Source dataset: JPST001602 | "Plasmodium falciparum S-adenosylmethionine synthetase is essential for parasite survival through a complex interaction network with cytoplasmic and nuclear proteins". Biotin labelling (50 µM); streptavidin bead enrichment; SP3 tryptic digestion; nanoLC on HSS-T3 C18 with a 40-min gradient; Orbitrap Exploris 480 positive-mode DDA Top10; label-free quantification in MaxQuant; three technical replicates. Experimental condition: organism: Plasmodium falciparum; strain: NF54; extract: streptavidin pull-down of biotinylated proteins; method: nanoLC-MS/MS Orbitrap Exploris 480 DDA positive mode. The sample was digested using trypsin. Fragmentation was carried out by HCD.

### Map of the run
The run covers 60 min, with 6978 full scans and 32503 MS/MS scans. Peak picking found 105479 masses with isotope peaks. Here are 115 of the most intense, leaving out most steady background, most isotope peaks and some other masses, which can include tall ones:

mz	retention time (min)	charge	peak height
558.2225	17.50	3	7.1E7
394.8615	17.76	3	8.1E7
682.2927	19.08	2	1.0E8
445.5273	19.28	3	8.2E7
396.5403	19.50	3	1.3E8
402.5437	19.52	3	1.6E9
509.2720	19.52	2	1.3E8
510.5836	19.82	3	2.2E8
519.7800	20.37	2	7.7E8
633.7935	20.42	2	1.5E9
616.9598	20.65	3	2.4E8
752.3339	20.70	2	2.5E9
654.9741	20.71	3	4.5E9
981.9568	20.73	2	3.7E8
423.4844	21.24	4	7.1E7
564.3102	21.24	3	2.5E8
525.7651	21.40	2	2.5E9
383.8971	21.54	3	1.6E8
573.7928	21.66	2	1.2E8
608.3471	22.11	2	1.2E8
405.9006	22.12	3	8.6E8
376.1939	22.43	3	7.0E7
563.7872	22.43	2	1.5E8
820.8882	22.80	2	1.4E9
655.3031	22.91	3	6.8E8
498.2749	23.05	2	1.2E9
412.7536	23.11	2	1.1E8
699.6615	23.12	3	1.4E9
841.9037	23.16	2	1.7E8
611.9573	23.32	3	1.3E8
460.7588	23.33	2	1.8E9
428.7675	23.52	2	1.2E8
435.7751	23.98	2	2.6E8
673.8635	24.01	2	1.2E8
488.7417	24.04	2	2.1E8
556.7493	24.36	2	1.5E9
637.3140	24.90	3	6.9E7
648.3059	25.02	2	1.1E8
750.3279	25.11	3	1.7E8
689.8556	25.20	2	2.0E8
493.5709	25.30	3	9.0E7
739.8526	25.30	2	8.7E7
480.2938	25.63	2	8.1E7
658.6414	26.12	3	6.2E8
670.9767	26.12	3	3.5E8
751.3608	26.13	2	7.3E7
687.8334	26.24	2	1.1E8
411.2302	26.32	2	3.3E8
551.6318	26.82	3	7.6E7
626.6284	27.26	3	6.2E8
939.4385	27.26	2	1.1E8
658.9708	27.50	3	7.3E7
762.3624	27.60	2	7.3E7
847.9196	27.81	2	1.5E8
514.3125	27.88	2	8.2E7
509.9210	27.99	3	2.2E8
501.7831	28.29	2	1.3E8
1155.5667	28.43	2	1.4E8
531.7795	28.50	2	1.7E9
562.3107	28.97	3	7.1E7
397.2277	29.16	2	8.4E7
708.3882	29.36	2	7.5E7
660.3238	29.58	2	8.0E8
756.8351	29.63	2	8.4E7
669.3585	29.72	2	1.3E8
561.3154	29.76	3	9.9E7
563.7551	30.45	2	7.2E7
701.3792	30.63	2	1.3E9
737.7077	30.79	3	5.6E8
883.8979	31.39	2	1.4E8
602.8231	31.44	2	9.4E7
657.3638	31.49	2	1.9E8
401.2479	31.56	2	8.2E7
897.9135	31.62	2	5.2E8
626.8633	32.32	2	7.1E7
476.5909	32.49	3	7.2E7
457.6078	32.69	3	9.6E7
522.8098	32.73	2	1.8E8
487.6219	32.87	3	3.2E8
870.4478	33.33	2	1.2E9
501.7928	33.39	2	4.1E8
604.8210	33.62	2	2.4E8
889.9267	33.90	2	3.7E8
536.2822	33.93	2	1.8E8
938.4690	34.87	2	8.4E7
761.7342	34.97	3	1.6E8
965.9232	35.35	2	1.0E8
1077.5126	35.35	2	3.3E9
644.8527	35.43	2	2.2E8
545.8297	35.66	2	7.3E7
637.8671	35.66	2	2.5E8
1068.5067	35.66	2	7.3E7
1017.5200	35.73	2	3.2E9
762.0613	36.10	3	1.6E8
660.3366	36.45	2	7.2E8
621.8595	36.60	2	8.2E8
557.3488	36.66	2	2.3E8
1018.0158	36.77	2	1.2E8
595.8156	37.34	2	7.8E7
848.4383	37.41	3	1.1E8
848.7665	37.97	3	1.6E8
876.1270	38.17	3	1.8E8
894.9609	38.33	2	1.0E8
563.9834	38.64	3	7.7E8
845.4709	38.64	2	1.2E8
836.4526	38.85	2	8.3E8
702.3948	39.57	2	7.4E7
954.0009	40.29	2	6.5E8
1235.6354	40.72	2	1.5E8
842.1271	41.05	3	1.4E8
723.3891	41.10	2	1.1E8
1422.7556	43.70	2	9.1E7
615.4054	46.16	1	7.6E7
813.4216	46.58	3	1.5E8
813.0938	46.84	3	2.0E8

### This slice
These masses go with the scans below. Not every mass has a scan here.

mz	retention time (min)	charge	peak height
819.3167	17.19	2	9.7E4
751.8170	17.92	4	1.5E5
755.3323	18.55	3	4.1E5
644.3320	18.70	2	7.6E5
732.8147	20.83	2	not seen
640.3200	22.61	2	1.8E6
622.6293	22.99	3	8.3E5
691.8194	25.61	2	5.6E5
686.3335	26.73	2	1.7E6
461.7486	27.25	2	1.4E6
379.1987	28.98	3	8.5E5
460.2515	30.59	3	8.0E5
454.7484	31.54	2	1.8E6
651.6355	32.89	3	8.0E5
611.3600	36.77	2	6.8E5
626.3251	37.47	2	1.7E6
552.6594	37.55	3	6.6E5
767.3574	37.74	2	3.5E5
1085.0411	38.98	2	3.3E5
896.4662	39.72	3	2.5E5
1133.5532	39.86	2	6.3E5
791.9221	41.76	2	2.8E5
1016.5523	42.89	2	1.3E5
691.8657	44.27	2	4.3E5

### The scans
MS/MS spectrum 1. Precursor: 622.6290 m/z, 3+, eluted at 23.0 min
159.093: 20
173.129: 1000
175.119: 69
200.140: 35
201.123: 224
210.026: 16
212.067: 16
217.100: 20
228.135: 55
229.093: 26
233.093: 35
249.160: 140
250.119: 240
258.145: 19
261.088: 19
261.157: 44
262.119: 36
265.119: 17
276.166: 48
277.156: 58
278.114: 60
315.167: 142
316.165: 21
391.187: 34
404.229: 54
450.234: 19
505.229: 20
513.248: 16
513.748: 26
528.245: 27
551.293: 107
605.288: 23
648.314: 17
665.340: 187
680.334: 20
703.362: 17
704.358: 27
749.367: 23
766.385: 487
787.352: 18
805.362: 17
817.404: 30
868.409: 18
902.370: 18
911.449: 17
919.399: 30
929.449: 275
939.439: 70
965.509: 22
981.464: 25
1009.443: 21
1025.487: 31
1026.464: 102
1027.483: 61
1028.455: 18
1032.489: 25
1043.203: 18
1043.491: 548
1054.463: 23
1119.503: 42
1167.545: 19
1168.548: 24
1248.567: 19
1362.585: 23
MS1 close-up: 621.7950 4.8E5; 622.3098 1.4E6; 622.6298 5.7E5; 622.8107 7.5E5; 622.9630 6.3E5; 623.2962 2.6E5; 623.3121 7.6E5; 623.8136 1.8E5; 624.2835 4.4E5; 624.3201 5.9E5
Peak annotations: {"y3": 391.19, "y4": 528.25, "y6": 805.36, "y7": 919.40, "y8": 1032.49, "y9": 1119.50, "y10": 1248.57, "y11": 1362.59, "b2": 277.16, "y2-H2O": 258.15, "y6-H2O": 787.35, "y7-NH3": 902.37, "a2": 249.16}
Candidates:
1) LYLNNESLNNYHDEK	0.90

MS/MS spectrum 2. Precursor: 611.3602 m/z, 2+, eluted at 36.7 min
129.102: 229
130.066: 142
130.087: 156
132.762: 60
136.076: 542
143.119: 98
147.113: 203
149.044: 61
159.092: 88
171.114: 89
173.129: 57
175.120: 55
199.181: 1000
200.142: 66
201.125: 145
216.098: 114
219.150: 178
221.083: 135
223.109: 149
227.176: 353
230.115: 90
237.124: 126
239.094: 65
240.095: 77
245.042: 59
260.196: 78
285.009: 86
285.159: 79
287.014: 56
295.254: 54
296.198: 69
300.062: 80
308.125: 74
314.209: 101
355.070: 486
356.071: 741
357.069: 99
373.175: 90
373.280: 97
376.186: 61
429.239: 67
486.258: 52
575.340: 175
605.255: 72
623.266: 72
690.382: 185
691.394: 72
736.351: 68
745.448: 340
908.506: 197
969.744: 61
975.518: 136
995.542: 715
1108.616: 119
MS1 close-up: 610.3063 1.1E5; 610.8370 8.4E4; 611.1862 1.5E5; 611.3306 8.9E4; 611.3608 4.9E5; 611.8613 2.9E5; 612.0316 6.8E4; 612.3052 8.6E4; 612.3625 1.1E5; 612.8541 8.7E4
Peak annotations: {"y1": 147.11, "y2": 260.20, "y3": 373.28, "y5": 575.34, "y7": 745.45, "y8": 908.51, "y9": 995.54, "y10": 1108.62, "b2": 227.18, "b3": 314.21, "y1-H2O": 129.10, "y1-NH3": 130.09, "b3-H2O": 296.20, "a2": 199.18, "internal GI-CO": 143.12, "internal GI": 171.11, "internal LS-CO": 173.13, "internal LS": 201.13, "internal SYG": 308.13, "internal GISD": 373.18, "imm. Y": 136.08}
Candidates:
1) LLSYGISDILK	0.99

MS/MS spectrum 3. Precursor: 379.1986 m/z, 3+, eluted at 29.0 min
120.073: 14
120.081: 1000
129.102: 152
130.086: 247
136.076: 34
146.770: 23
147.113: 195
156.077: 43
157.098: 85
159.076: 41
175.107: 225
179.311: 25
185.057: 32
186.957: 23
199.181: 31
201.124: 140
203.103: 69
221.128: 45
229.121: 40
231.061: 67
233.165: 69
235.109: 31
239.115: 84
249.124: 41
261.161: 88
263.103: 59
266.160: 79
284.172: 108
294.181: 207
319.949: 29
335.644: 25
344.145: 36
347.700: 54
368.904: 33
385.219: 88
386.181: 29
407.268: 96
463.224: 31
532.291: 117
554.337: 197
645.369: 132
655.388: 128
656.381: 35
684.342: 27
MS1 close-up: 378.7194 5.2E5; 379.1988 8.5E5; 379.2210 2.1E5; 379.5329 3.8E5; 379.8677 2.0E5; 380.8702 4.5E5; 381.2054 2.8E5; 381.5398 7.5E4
Peak annotations: {"y1": 147.11, "y2": 284.17, "y3": 385.22, "y4": 532.29, "y5": 645.37, "b2": 263.10, "y1-H2O": 129.10, "y1-NH3": 130.09, "y2-H2O": 266.16, "a2": 235.11, "internal DI-CO": 201.12, "internal FT-CO": 221.13, "internal DI": 229.12, "internal DD": 231.06, "internal LF-CO": 233.17, "internal TH": 239.12, "internal FT": 249.12, "internal LF": 261.16, "internal DDI": 344.15, "internal FTH": 386.18, "imm. F": 120.08}
Candidates:
1) FDDILFTHK	0.99

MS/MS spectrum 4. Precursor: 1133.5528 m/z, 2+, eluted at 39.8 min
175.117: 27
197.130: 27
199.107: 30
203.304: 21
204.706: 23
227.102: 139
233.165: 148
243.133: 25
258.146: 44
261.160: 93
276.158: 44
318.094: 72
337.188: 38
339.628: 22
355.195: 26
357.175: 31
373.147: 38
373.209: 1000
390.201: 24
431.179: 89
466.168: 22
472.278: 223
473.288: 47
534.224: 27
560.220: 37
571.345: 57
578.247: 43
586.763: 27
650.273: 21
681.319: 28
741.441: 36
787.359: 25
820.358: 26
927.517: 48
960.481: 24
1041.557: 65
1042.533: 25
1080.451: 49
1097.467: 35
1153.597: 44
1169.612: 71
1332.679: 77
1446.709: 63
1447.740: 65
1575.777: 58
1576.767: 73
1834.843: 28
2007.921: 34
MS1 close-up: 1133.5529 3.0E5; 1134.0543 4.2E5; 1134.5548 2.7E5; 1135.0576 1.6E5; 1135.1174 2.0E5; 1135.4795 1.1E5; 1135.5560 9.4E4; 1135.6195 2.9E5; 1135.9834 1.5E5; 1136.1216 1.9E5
Peak annotations: -
Candidates: no confident match

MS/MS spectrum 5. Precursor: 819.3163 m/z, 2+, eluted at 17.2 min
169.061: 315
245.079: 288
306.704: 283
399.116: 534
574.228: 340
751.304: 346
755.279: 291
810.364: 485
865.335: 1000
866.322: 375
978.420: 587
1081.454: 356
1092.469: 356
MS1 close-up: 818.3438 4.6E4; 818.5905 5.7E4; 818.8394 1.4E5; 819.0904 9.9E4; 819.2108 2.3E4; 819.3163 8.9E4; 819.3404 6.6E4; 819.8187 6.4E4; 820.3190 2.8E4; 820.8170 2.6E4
Peak annotations: {"y6": 751.30, "y7": 865.34, "y8": 978.42, "y9": 1092.47, "b2-H2O": 169.06, "b4-H2O": 399.12, "b7-H2O": 755.28}
Candidates:
1) EGDDENINDDMNEK	0.90

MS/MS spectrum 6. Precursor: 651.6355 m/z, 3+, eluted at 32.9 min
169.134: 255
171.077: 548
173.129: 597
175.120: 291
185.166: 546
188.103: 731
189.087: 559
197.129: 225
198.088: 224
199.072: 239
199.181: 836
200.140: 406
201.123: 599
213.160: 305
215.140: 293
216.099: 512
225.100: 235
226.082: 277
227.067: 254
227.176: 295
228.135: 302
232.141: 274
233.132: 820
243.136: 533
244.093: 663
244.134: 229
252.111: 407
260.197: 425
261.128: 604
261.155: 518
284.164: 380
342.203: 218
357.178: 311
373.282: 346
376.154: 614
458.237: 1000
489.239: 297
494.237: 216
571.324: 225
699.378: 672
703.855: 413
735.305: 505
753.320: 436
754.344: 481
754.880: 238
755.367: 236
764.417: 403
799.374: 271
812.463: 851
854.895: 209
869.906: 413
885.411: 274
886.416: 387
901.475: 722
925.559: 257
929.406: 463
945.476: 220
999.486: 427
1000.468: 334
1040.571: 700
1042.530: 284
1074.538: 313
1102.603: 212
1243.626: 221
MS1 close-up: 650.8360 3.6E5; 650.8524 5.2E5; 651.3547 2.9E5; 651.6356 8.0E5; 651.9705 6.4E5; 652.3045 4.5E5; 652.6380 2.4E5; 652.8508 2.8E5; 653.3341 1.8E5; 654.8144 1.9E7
Peak annotations: {"y2": 260.20, "y3": 373.28, "y6": 764.42, "y7": 901.48, "y10": 1243.63, "y11++": 703.86, "b2": 216.10, "b2-H2O": 198.09, "b2-NH3": 199.07, "a2": 188.10}
Candidates:
1) NTDDTYDNIHFEDILK	0.90

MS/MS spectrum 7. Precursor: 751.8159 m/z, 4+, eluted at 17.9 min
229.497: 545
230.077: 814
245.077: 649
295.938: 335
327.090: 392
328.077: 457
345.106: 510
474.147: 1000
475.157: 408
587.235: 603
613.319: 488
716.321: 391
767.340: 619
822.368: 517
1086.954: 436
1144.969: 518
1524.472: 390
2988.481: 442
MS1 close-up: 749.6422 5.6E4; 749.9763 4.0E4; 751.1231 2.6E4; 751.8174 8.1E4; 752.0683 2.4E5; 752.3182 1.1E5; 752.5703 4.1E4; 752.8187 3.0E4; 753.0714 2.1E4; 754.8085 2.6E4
Peak annotations: {"y12++": 716.32, "b2": 230.08, "b3": 345.11, "b4": 474.15, "b5": 587.24, "y14-NH3++": 822.37, "y19-NH3++": 1086.95, "b3-NH3": 328.08, "internal DE": 245.08}
Candidates:
1) NDDEIIDGEDNNQTYSQHSTDNHTNK	0.60

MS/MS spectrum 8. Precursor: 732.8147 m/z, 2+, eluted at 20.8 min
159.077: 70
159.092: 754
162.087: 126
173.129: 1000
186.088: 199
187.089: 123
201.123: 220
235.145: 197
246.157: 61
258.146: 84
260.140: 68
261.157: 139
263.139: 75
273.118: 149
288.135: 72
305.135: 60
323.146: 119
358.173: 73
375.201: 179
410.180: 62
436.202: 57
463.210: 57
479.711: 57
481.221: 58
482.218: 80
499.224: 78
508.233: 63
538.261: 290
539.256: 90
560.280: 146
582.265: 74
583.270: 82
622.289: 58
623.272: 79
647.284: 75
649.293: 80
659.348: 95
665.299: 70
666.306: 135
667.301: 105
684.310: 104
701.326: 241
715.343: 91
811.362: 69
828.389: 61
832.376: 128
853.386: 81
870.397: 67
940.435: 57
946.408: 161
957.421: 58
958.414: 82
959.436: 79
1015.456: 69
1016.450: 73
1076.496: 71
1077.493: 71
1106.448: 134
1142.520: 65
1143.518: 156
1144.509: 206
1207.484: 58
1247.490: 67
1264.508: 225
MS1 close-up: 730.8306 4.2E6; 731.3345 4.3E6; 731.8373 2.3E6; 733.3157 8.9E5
Peak annotations: {"y2": 261.16, "y3": 375.20, "y4": 538.26, "y5": 701.33, "y6": 832.38, "y7": 946.41, "y8": 1106.45, "y9": 1207.48, "y10": 1264.51, "b2": 201.12, "b3": 258.15, "y3-NH3": 358.17, "y5-NH3": 684.31, "y10-NH3": 1247.49, "a2": 173.13}
Candidates:
1) SLGTC[Carbamidomethyl]NMYYNNK	0.99

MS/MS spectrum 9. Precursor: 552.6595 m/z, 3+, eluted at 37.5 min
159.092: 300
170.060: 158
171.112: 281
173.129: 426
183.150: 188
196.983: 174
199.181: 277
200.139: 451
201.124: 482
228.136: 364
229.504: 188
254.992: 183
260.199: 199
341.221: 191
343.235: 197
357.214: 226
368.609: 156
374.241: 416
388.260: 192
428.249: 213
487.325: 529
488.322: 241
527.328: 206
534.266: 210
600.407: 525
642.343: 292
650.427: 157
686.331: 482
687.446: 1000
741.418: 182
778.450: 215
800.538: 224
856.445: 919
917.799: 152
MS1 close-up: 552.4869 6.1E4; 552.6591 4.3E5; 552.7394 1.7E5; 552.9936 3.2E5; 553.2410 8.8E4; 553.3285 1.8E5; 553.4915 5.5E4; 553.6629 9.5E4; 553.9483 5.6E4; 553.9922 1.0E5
Peak annotations: {"y2": 260.20, "y3": 374.24, "y4": 487.33, "y5": 600.41, "y6": 687.45, "y7": 800.54, "b2": 171.11, "b5": 527.33, "b6": 642.34, "b7": 741.42, "b8": 856.45, "y3-NH3": 357.21, "internal LS-CO": 173.13, "internal LN-CO": 200.14, "internal LS": 201.12, "internal LN": 228.14, "internal LLN": 341.22, "internal SLLN": 428.25}
Candidates:
1) GLLKDDVDLSLLNIK	0.99

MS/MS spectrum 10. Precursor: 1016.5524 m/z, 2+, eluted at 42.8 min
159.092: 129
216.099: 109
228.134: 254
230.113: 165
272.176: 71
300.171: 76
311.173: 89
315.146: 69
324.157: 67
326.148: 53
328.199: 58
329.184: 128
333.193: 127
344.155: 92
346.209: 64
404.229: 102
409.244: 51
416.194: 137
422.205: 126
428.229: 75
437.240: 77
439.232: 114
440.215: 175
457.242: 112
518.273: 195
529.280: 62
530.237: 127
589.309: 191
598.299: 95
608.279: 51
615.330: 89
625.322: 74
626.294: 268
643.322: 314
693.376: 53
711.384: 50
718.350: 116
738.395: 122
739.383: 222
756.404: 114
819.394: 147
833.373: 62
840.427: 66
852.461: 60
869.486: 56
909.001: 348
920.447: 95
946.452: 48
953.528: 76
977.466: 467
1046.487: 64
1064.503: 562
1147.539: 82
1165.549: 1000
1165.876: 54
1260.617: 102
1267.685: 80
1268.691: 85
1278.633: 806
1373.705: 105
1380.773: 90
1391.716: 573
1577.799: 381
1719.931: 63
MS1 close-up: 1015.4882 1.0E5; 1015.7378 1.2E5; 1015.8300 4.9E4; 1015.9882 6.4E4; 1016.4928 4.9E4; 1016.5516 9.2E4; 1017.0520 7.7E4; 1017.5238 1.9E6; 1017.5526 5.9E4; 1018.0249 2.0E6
Peak annotations: {"y6": 840.43, "y7": 953.53, "y10": 1267.69, "y11": 1380.77, "y14": 1719.93, "y15++": 909.00, "b2": 216.10, "b8": 852.46, "y10 isotope": 1268.69}
Candidates:
1) TNPPEIISNIIYIQNFR	0.90
Likely co-fragmented peptide: INTQWLLTSGTTEANAWK (2+, m/z 1017.52): b2 228.13, b3 329.18, y2 333.19, y3 404.23, b4 457.24, y4 518.27, y5 589.31, b5 643.32, y6 718.35, b6 756.40, y8 920.45, y10 1064.50, y11 1165.55, y12 1278.63, y13 1391.72, y14 1577.80

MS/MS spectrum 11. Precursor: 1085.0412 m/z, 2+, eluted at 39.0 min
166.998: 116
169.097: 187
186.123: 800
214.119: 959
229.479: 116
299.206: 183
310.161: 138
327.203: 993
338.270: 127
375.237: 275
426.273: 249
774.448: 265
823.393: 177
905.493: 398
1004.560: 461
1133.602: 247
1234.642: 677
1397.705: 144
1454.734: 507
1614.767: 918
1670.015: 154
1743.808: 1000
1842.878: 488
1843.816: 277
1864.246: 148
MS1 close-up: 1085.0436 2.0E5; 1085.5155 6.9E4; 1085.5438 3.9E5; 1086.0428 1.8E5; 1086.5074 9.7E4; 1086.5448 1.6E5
Peak annotations: {"y3": 375.24, "y7": 774.45, "y8": 905.49, "y9": 1004.56, "y10": 1133.60, "y11": 1234.64, "y12": 1397.71, "y13": 1454.73, "y14": 1614.77, "y15": 1743.81, "y16": 1842.88, "b2": 214.12, "b3": 327.20, "b4": 426.27, "a2": 186.12, "a3": 299.21}
Candidates:
1) NVLVEC[Carbamidomethyl]GYTEVMTNALLSR	0.99

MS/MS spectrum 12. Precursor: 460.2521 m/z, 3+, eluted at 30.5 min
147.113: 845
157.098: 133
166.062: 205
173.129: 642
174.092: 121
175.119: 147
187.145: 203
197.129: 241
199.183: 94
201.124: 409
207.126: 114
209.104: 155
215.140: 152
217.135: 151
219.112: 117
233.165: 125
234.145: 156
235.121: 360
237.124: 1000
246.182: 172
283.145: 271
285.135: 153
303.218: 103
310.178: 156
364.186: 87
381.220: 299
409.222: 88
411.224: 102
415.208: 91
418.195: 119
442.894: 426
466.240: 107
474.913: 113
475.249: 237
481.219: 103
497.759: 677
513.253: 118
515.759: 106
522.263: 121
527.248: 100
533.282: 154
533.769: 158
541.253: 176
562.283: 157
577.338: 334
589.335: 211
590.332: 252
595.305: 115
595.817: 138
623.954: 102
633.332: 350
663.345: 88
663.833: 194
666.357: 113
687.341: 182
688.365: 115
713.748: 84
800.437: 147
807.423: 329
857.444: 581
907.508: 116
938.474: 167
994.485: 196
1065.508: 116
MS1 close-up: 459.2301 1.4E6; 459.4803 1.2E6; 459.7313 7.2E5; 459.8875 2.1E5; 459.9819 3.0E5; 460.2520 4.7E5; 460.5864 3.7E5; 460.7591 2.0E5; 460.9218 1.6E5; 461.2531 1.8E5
Peak annotations: {"y1": 147.11, "y2": 310.18, "y3": 411.22, "y5": 687.34, "y7": 857.44, "y8": 994.49, "y8++": 497.76, "y9++": 533.28, "y11++": 633.33, "b2": 201.12, "y4-H2O": 522.26, "a2": 173.13, "internal SLAH": 409.22}
Candidates:
1) ISLAHGLFETYK	0.99

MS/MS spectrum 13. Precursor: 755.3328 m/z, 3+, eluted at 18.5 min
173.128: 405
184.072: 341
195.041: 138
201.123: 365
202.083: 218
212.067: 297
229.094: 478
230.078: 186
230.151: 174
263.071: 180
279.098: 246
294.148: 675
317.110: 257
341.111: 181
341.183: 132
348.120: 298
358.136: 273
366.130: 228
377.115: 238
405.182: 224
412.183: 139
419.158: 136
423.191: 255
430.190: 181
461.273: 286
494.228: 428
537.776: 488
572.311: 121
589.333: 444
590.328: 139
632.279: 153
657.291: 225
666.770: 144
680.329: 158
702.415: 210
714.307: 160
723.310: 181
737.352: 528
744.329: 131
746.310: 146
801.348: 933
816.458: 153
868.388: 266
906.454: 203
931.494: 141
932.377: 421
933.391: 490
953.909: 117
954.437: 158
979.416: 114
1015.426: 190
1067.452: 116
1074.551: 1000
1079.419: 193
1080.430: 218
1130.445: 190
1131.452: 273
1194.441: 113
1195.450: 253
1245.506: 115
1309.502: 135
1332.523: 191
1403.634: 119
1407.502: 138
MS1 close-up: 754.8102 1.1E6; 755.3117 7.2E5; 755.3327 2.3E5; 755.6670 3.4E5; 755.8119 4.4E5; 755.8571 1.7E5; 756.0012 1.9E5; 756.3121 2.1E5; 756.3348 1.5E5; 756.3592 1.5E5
Peak annotations: {"y4": 461.27, "y5": 589.33, "y6": 702.42, "y7": 816.46, "y12": 1403.63, "y16++": 953.91, "b2": 229.09, "b3": 358.14, "y5-NH3": 572.31, "b2-NH3": 212.07, "b3-NH3": 341.11}
Candidates:
1) NNEMDEKNDDENNIQSNLK	0.90

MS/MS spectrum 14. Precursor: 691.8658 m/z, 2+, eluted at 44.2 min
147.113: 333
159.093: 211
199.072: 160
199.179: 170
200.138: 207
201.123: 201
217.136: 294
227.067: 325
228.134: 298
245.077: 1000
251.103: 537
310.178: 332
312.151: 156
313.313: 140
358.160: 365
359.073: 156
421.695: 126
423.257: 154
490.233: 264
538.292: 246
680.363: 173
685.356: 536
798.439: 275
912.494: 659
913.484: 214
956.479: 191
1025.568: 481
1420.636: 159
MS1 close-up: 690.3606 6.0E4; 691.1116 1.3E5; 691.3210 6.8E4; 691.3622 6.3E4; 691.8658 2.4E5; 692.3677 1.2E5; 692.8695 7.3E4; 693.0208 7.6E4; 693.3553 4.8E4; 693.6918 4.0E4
Peak annotations: {"y1": 147.11, "y2": 310.18, "y3": 423.26, "y4": 538.29, "y5": 685.36, "y6": 798.44, "y7": 912.49, "y8": 1025.57, "b2": 245.08, "b3": 358.16, "b2-H2O": 227.07, "b6-H2O": 680.36, "internal LN-CO": 200.14, "internal LN": 228.13, "internal NIFD": 490.23}
Candidates:
1) EDILNIFDIYK	0.99

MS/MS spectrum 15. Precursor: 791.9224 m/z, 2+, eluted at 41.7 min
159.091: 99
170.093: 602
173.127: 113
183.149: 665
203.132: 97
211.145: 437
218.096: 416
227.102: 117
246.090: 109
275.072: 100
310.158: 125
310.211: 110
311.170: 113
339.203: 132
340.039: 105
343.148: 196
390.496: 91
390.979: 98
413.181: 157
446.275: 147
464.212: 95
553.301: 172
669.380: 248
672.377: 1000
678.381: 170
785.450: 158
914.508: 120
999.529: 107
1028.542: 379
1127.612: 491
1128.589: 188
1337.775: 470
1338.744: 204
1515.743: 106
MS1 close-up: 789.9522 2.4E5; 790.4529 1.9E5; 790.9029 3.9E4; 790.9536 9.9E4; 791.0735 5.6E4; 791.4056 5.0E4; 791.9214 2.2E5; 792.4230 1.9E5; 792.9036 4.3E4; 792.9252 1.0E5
Peak annotations: {"y3": 446.28, "y5": 672.38, "y6": 785.45, "y7": 914.51, "y8": 1028.54, "y9": 1127.61, "y11++": 669.38, "b2": 246.09, "b3": 343.15, "a2": 218.10, "internal PI-CO": 183.15, "internal PI": 211.15, "internal PE": 227.10, "internal PIV": 310.21, "internal PEW": 413.18, "internal PIVNE": 553.30, "imm. W": 159.09}
Candidates:
1) NMPIVNEIPEWLK	0.99

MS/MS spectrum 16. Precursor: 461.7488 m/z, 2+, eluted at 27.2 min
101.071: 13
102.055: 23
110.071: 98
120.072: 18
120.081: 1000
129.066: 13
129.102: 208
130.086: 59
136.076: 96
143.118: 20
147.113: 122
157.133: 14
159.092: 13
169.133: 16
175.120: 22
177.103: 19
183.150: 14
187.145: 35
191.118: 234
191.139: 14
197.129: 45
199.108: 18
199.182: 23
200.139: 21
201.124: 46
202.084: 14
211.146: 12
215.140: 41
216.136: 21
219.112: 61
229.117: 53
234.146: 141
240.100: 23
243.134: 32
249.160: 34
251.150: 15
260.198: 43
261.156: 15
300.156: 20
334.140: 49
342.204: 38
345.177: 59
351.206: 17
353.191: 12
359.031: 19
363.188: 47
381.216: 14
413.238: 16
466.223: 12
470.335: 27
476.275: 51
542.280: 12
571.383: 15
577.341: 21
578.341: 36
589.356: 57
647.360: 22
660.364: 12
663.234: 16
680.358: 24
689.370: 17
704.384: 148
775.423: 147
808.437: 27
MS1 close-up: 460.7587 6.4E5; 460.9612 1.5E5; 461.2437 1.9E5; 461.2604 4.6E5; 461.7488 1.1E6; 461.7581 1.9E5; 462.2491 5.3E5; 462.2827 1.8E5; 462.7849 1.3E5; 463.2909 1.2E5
Peak annotations: {"y1": 147.11, "y2": 234.15, "y3": 363.19, "y4": 476.28, "y5": 589.36, "y6": 704.38, "y7": 775.42, "b2": 219.11, "b3": 334.14, "y1-H2O": 129.10, "y1-NH3": 130.09, "y2-H2O": 216.14, "y3-H2O": 345.18, "a2": 191.12, "internal DL-CO": 201.12, "internal LE-CO": 215.14, "internal DL": 229.12, "internal LE": 243.13, "internal ADL": 300.16, "internal DLL": 342.20, "internal ADLL": 413.24, "imm. E": 102.06, "imm. F": 120.08}
Candidates:
1) FADLLESK	0.99

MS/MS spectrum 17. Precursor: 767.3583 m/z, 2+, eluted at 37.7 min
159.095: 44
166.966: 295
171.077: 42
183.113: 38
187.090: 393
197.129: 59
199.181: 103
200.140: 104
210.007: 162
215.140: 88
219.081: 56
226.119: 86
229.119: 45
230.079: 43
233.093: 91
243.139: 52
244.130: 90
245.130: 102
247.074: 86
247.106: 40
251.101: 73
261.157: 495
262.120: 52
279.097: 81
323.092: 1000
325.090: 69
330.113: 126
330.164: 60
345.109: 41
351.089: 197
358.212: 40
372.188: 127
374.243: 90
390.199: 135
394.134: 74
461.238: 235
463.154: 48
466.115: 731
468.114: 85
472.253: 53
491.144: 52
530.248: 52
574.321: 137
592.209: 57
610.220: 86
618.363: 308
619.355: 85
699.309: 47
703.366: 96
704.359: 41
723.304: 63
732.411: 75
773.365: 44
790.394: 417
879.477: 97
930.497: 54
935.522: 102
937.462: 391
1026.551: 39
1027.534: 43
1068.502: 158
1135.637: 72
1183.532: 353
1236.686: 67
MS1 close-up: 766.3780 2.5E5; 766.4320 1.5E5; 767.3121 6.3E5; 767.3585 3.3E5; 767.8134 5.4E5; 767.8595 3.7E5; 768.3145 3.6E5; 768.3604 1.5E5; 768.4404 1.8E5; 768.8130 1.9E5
Peak annotations: {"y2": 261.16, "y3": 374.24, "y5": 618.36, "y6": 732.41, "y7": 879.48, "y8": 1026.55, "b2": 279.10, "y2-NH3": 244.13, "b4-NH3": 491.14, "a2": 251.10}
Candidates:
1) YDDNFFNPFLNK	0.99

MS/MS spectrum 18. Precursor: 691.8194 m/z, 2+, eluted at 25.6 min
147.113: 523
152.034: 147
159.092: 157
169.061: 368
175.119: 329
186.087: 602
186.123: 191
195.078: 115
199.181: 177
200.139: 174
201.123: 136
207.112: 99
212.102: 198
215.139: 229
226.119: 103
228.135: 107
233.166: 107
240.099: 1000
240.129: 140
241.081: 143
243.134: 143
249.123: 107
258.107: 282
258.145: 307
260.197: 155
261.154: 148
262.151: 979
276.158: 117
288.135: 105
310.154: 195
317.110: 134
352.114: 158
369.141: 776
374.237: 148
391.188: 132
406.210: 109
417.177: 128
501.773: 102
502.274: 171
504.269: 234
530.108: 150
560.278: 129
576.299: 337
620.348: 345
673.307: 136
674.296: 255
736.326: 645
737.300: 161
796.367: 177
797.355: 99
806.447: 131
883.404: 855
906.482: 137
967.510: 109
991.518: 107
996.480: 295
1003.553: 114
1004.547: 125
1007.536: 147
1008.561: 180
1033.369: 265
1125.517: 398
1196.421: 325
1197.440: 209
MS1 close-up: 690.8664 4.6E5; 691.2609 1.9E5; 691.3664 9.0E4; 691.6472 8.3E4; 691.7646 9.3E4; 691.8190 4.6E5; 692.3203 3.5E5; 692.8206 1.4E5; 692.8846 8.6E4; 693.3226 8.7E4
Peak annotations: {"y1": 147.11, "y2": 260.20, "y3": 374.24, "y5": 576.30, "y6": 736.33, "y7": 883.40, "y8": 996.48, "y9": 1125.52, "b2": 258.11, "b2-H2O": 240.10, "b2-NH3": 241.08, "b3-H2O": 369.14, "internal SDN": 317.11}
Candidates:
1) EQELFC[Carbamidomethyl]SDNLK	0.99

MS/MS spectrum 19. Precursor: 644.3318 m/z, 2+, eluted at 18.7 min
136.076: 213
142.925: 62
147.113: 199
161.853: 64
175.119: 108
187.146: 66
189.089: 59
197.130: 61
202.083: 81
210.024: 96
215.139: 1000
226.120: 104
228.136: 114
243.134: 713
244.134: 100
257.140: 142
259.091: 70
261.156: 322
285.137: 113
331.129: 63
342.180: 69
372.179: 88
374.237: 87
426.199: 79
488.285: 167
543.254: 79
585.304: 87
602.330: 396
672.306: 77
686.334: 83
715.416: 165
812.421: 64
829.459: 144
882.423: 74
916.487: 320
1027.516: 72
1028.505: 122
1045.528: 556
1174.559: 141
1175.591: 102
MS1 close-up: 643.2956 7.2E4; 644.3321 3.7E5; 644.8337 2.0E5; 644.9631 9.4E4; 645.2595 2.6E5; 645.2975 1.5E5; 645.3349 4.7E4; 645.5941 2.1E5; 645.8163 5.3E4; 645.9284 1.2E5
Peak annotations: {"y1": 147.11, "y2": 261.16, "y3": 374.24, "y4": 488.29, "y5": 602.33, "y6": 715.42, "y7": 829.46, "y8": 916.49, "y9": 1045.53, "y10": 1174.56, "b2": 243.13, "b3": 372.18, "b6": 686.33, "b9": 1027.52, "y5-NH3": 585.30, "y7-NH3": 812.42, "y9-NH3": 1028.51, "a2": 215.14, "internal SN": 202.08, "internal NI": 228.14, "internal EE": 259.09, "internal NIN": 342.18}
Candidates:
1) LEESNINNINK	0.99

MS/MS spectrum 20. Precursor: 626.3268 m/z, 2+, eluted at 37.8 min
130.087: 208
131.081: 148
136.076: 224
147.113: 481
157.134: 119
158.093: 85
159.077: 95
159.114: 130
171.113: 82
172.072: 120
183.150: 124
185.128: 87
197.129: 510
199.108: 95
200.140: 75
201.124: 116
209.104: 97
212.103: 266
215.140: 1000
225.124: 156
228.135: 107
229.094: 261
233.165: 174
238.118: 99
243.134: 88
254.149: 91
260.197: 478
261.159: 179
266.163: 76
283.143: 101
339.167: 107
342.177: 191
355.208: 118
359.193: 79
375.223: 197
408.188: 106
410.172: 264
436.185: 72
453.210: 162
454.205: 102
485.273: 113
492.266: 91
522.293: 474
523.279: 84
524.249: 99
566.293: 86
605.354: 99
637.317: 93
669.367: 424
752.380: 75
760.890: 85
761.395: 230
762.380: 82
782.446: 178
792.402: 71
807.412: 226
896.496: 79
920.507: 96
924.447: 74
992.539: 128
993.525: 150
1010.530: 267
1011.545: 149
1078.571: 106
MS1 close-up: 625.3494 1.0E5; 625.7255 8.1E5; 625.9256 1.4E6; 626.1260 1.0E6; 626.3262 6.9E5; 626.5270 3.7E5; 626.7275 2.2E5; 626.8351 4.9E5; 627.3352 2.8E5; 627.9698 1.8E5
Peak annotations: -
Candidates: no peptide assigned
A peptide near this m/z would explain some peaks: KVADALTNAVAHVDDMPNALSALSDLHAHK (5+, m/z 625.72): y1 147.11, y3 355.21, b5 485.27, y4 492.27, y5 605.35, y7 807.41, y10 1078.57

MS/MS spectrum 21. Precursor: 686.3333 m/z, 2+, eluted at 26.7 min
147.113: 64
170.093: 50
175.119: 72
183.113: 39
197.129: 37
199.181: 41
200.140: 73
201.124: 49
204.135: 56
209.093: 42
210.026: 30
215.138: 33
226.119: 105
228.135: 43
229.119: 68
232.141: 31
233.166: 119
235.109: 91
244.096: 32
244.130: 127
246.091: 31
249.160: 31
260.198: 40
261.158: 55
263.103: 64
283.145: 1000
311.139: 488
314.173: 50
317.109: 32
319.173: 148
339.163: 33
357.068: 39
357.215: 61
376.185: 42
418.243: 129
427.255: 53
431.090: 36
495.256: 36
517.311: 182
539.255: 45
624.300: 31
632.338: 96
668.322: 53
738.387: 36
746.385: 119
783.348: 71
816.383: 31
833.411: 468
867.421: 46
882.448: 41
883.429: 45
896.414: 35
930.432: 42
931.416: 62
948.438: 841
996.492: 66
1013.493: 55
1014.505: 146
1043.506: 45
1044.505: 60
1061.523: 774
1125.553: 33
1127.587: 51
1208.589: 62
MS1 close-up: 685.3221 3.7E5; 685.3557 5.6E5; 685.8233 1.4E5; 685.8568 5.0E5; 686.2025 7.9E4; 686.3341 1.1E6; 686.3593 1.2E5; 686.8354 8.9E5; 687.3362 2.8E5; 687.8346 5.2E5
Peak annotations: {"y1": 175.12, "y2": 232.14, "y3": 319.17, "y4": 418.24, "y5": 517.31, "y6": 632.34, "y7": 746.39, "y8": 833.41, "y9": 948.44, "y10": 1061.52, "y11": 1208.59, "b2": 311.14, "b4": 539.26, "y8-NH3": 816.38, "y9-H2O": 930.43, "y9-NH3": 931.42, "y10-H2O": 1043.51, "y10-NH3": 1044.51, "a2": 283.15, "internal ID-CO": 201.12, "internal ID": 229.12, "internal FI-CO": 233.17, "internal FI": 261.16, "internal DVV": 314.17, "internal DSN": 317.11, "internal FID": 376.19}
Candidates:
1) YFIDSNDVVSGR	0.99
Likely co-fragmented peptide: DKIFELEYQGK (2+, m/z 685.36): y1 147.11, y2 204.14, b2 244.13, b3 357.22, y4 495.26, y5 624.30, y8 1013.49

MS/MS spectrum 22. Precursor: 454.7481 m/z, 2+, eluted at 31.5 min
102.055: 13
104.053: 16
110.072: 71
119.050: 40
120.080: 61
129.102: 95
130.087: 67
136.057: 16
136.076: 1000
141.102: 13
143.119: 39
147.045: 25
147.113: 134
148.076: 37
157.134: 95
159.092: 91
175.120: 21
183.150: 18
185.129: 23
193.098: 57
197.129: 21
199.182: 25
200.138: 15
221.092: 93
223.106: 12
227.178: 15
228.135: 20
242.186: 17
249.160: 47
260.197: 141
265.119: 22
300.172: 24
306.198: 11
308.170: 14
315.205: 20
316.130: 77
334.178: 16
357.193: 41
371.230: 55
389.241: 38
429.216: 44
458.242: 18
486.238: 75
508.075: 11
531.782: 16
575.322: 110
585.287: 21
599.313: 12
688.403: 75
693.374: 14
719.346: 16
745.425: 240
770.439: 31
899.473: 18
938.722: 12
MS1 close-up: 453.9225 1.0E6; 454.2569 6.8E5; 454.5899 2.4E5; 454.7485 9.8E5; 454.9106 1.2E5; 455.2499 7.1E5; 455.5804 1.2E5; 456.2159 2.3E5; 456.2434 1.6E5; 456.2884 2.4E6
Peak annotations: {"y1": 147.11, "y2": 260.20, "y3": 389.24, "y4": 575.32, "y5": 688.40, "y6": 745.43, "b2": 221.09, "b3": 334.18, "y1-H2O": 129.10, "y1-NH3": 130.09, "y2-H2O": 242.19, "y3-H2O": 371.23, "a2": 193.10, "internal LW": 300.17, "internal WE": 316.13, "internal GLW": 357.19, "internal LWE": 429.22, "internal GLWE": 486.24, "imm. E": 102.06, "imm. Y": 136.08, "imm. W": 159.09}
Candidates:
1) YGLWEIK	0.99

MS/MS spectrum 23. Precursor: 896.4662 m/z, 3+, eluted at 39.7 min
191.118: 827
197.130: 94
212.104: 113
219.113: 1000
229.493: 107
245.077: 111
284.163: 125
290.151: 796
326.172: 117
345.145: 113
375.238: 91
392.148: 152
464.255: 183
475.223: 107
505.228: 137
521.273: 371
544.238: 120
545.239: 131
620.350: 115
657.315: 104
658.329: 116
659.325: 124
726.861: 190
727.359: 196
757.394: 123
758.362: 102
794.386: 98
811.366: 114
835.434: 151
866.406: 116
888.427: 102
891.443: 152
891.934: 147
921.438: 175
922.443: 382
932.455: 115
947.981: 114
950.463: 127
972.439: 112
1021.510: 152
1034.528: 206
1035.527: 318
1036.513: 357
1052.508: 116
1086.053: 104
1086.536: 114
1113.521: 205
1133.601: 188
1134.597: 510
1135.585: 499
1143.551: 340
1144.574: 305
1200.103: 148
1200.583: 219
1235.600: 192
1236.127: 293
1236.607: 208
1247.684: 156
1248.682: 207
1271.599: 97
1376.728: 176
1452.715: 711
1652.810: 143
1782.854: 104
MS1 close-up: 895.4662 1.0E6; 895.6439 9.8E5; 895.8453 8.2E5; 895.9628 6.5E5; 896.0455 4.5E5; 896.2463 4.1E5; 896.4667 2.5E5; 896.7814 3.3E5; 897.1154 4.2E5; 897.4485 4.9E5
Peak annotations: -
Candidates: no confident match

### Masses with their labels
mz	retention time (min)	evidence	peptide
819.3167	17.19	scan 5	EGDDENINDDMNEK
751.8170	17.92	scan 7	NDDEIIDGEDNNQTYSQHSTDNHTNK (uncertain)
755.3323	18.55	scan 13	NNEMDEKNDDENNIQSNLK
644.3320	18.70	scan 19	LEESNINNINK
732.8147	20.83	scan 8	SLGTC[Carbamidomethyl]NMYYNNK
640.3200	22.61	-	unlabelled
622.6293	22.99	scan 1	LYLNNESLNNYHDEK
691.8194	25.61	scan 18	EQELFC[Carbamidomethyl]SDNLK
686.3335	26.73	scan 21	YFIDSNDVVSGR
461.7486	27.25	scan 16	FADLLESK
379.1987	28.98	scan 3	FDDILFTHK
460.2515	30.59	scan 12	ISLAHGLFETYK
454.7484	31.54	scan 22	YGLWEIK
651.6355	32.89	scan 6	NTDDTYDNIHFEDILK
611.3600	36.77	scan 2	LLSYGISDILK
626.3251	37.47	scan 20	unlabelled
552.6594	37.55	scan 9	GLLKDDVDLSLLNIK
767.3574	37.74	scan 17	YDDNFFNPFLNK
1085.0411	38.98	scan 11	NVLVEC[Carbamidomethyl]GYTEVMTNALLSR
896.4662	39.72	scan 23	unlabelled
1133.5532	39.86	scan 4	unlabelled
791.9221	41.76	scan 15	NMPIVNEIPEWLK
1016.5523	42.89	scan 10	TNPPEIISNIIYIQNFR
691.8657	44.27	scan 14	EDILNIFDIYK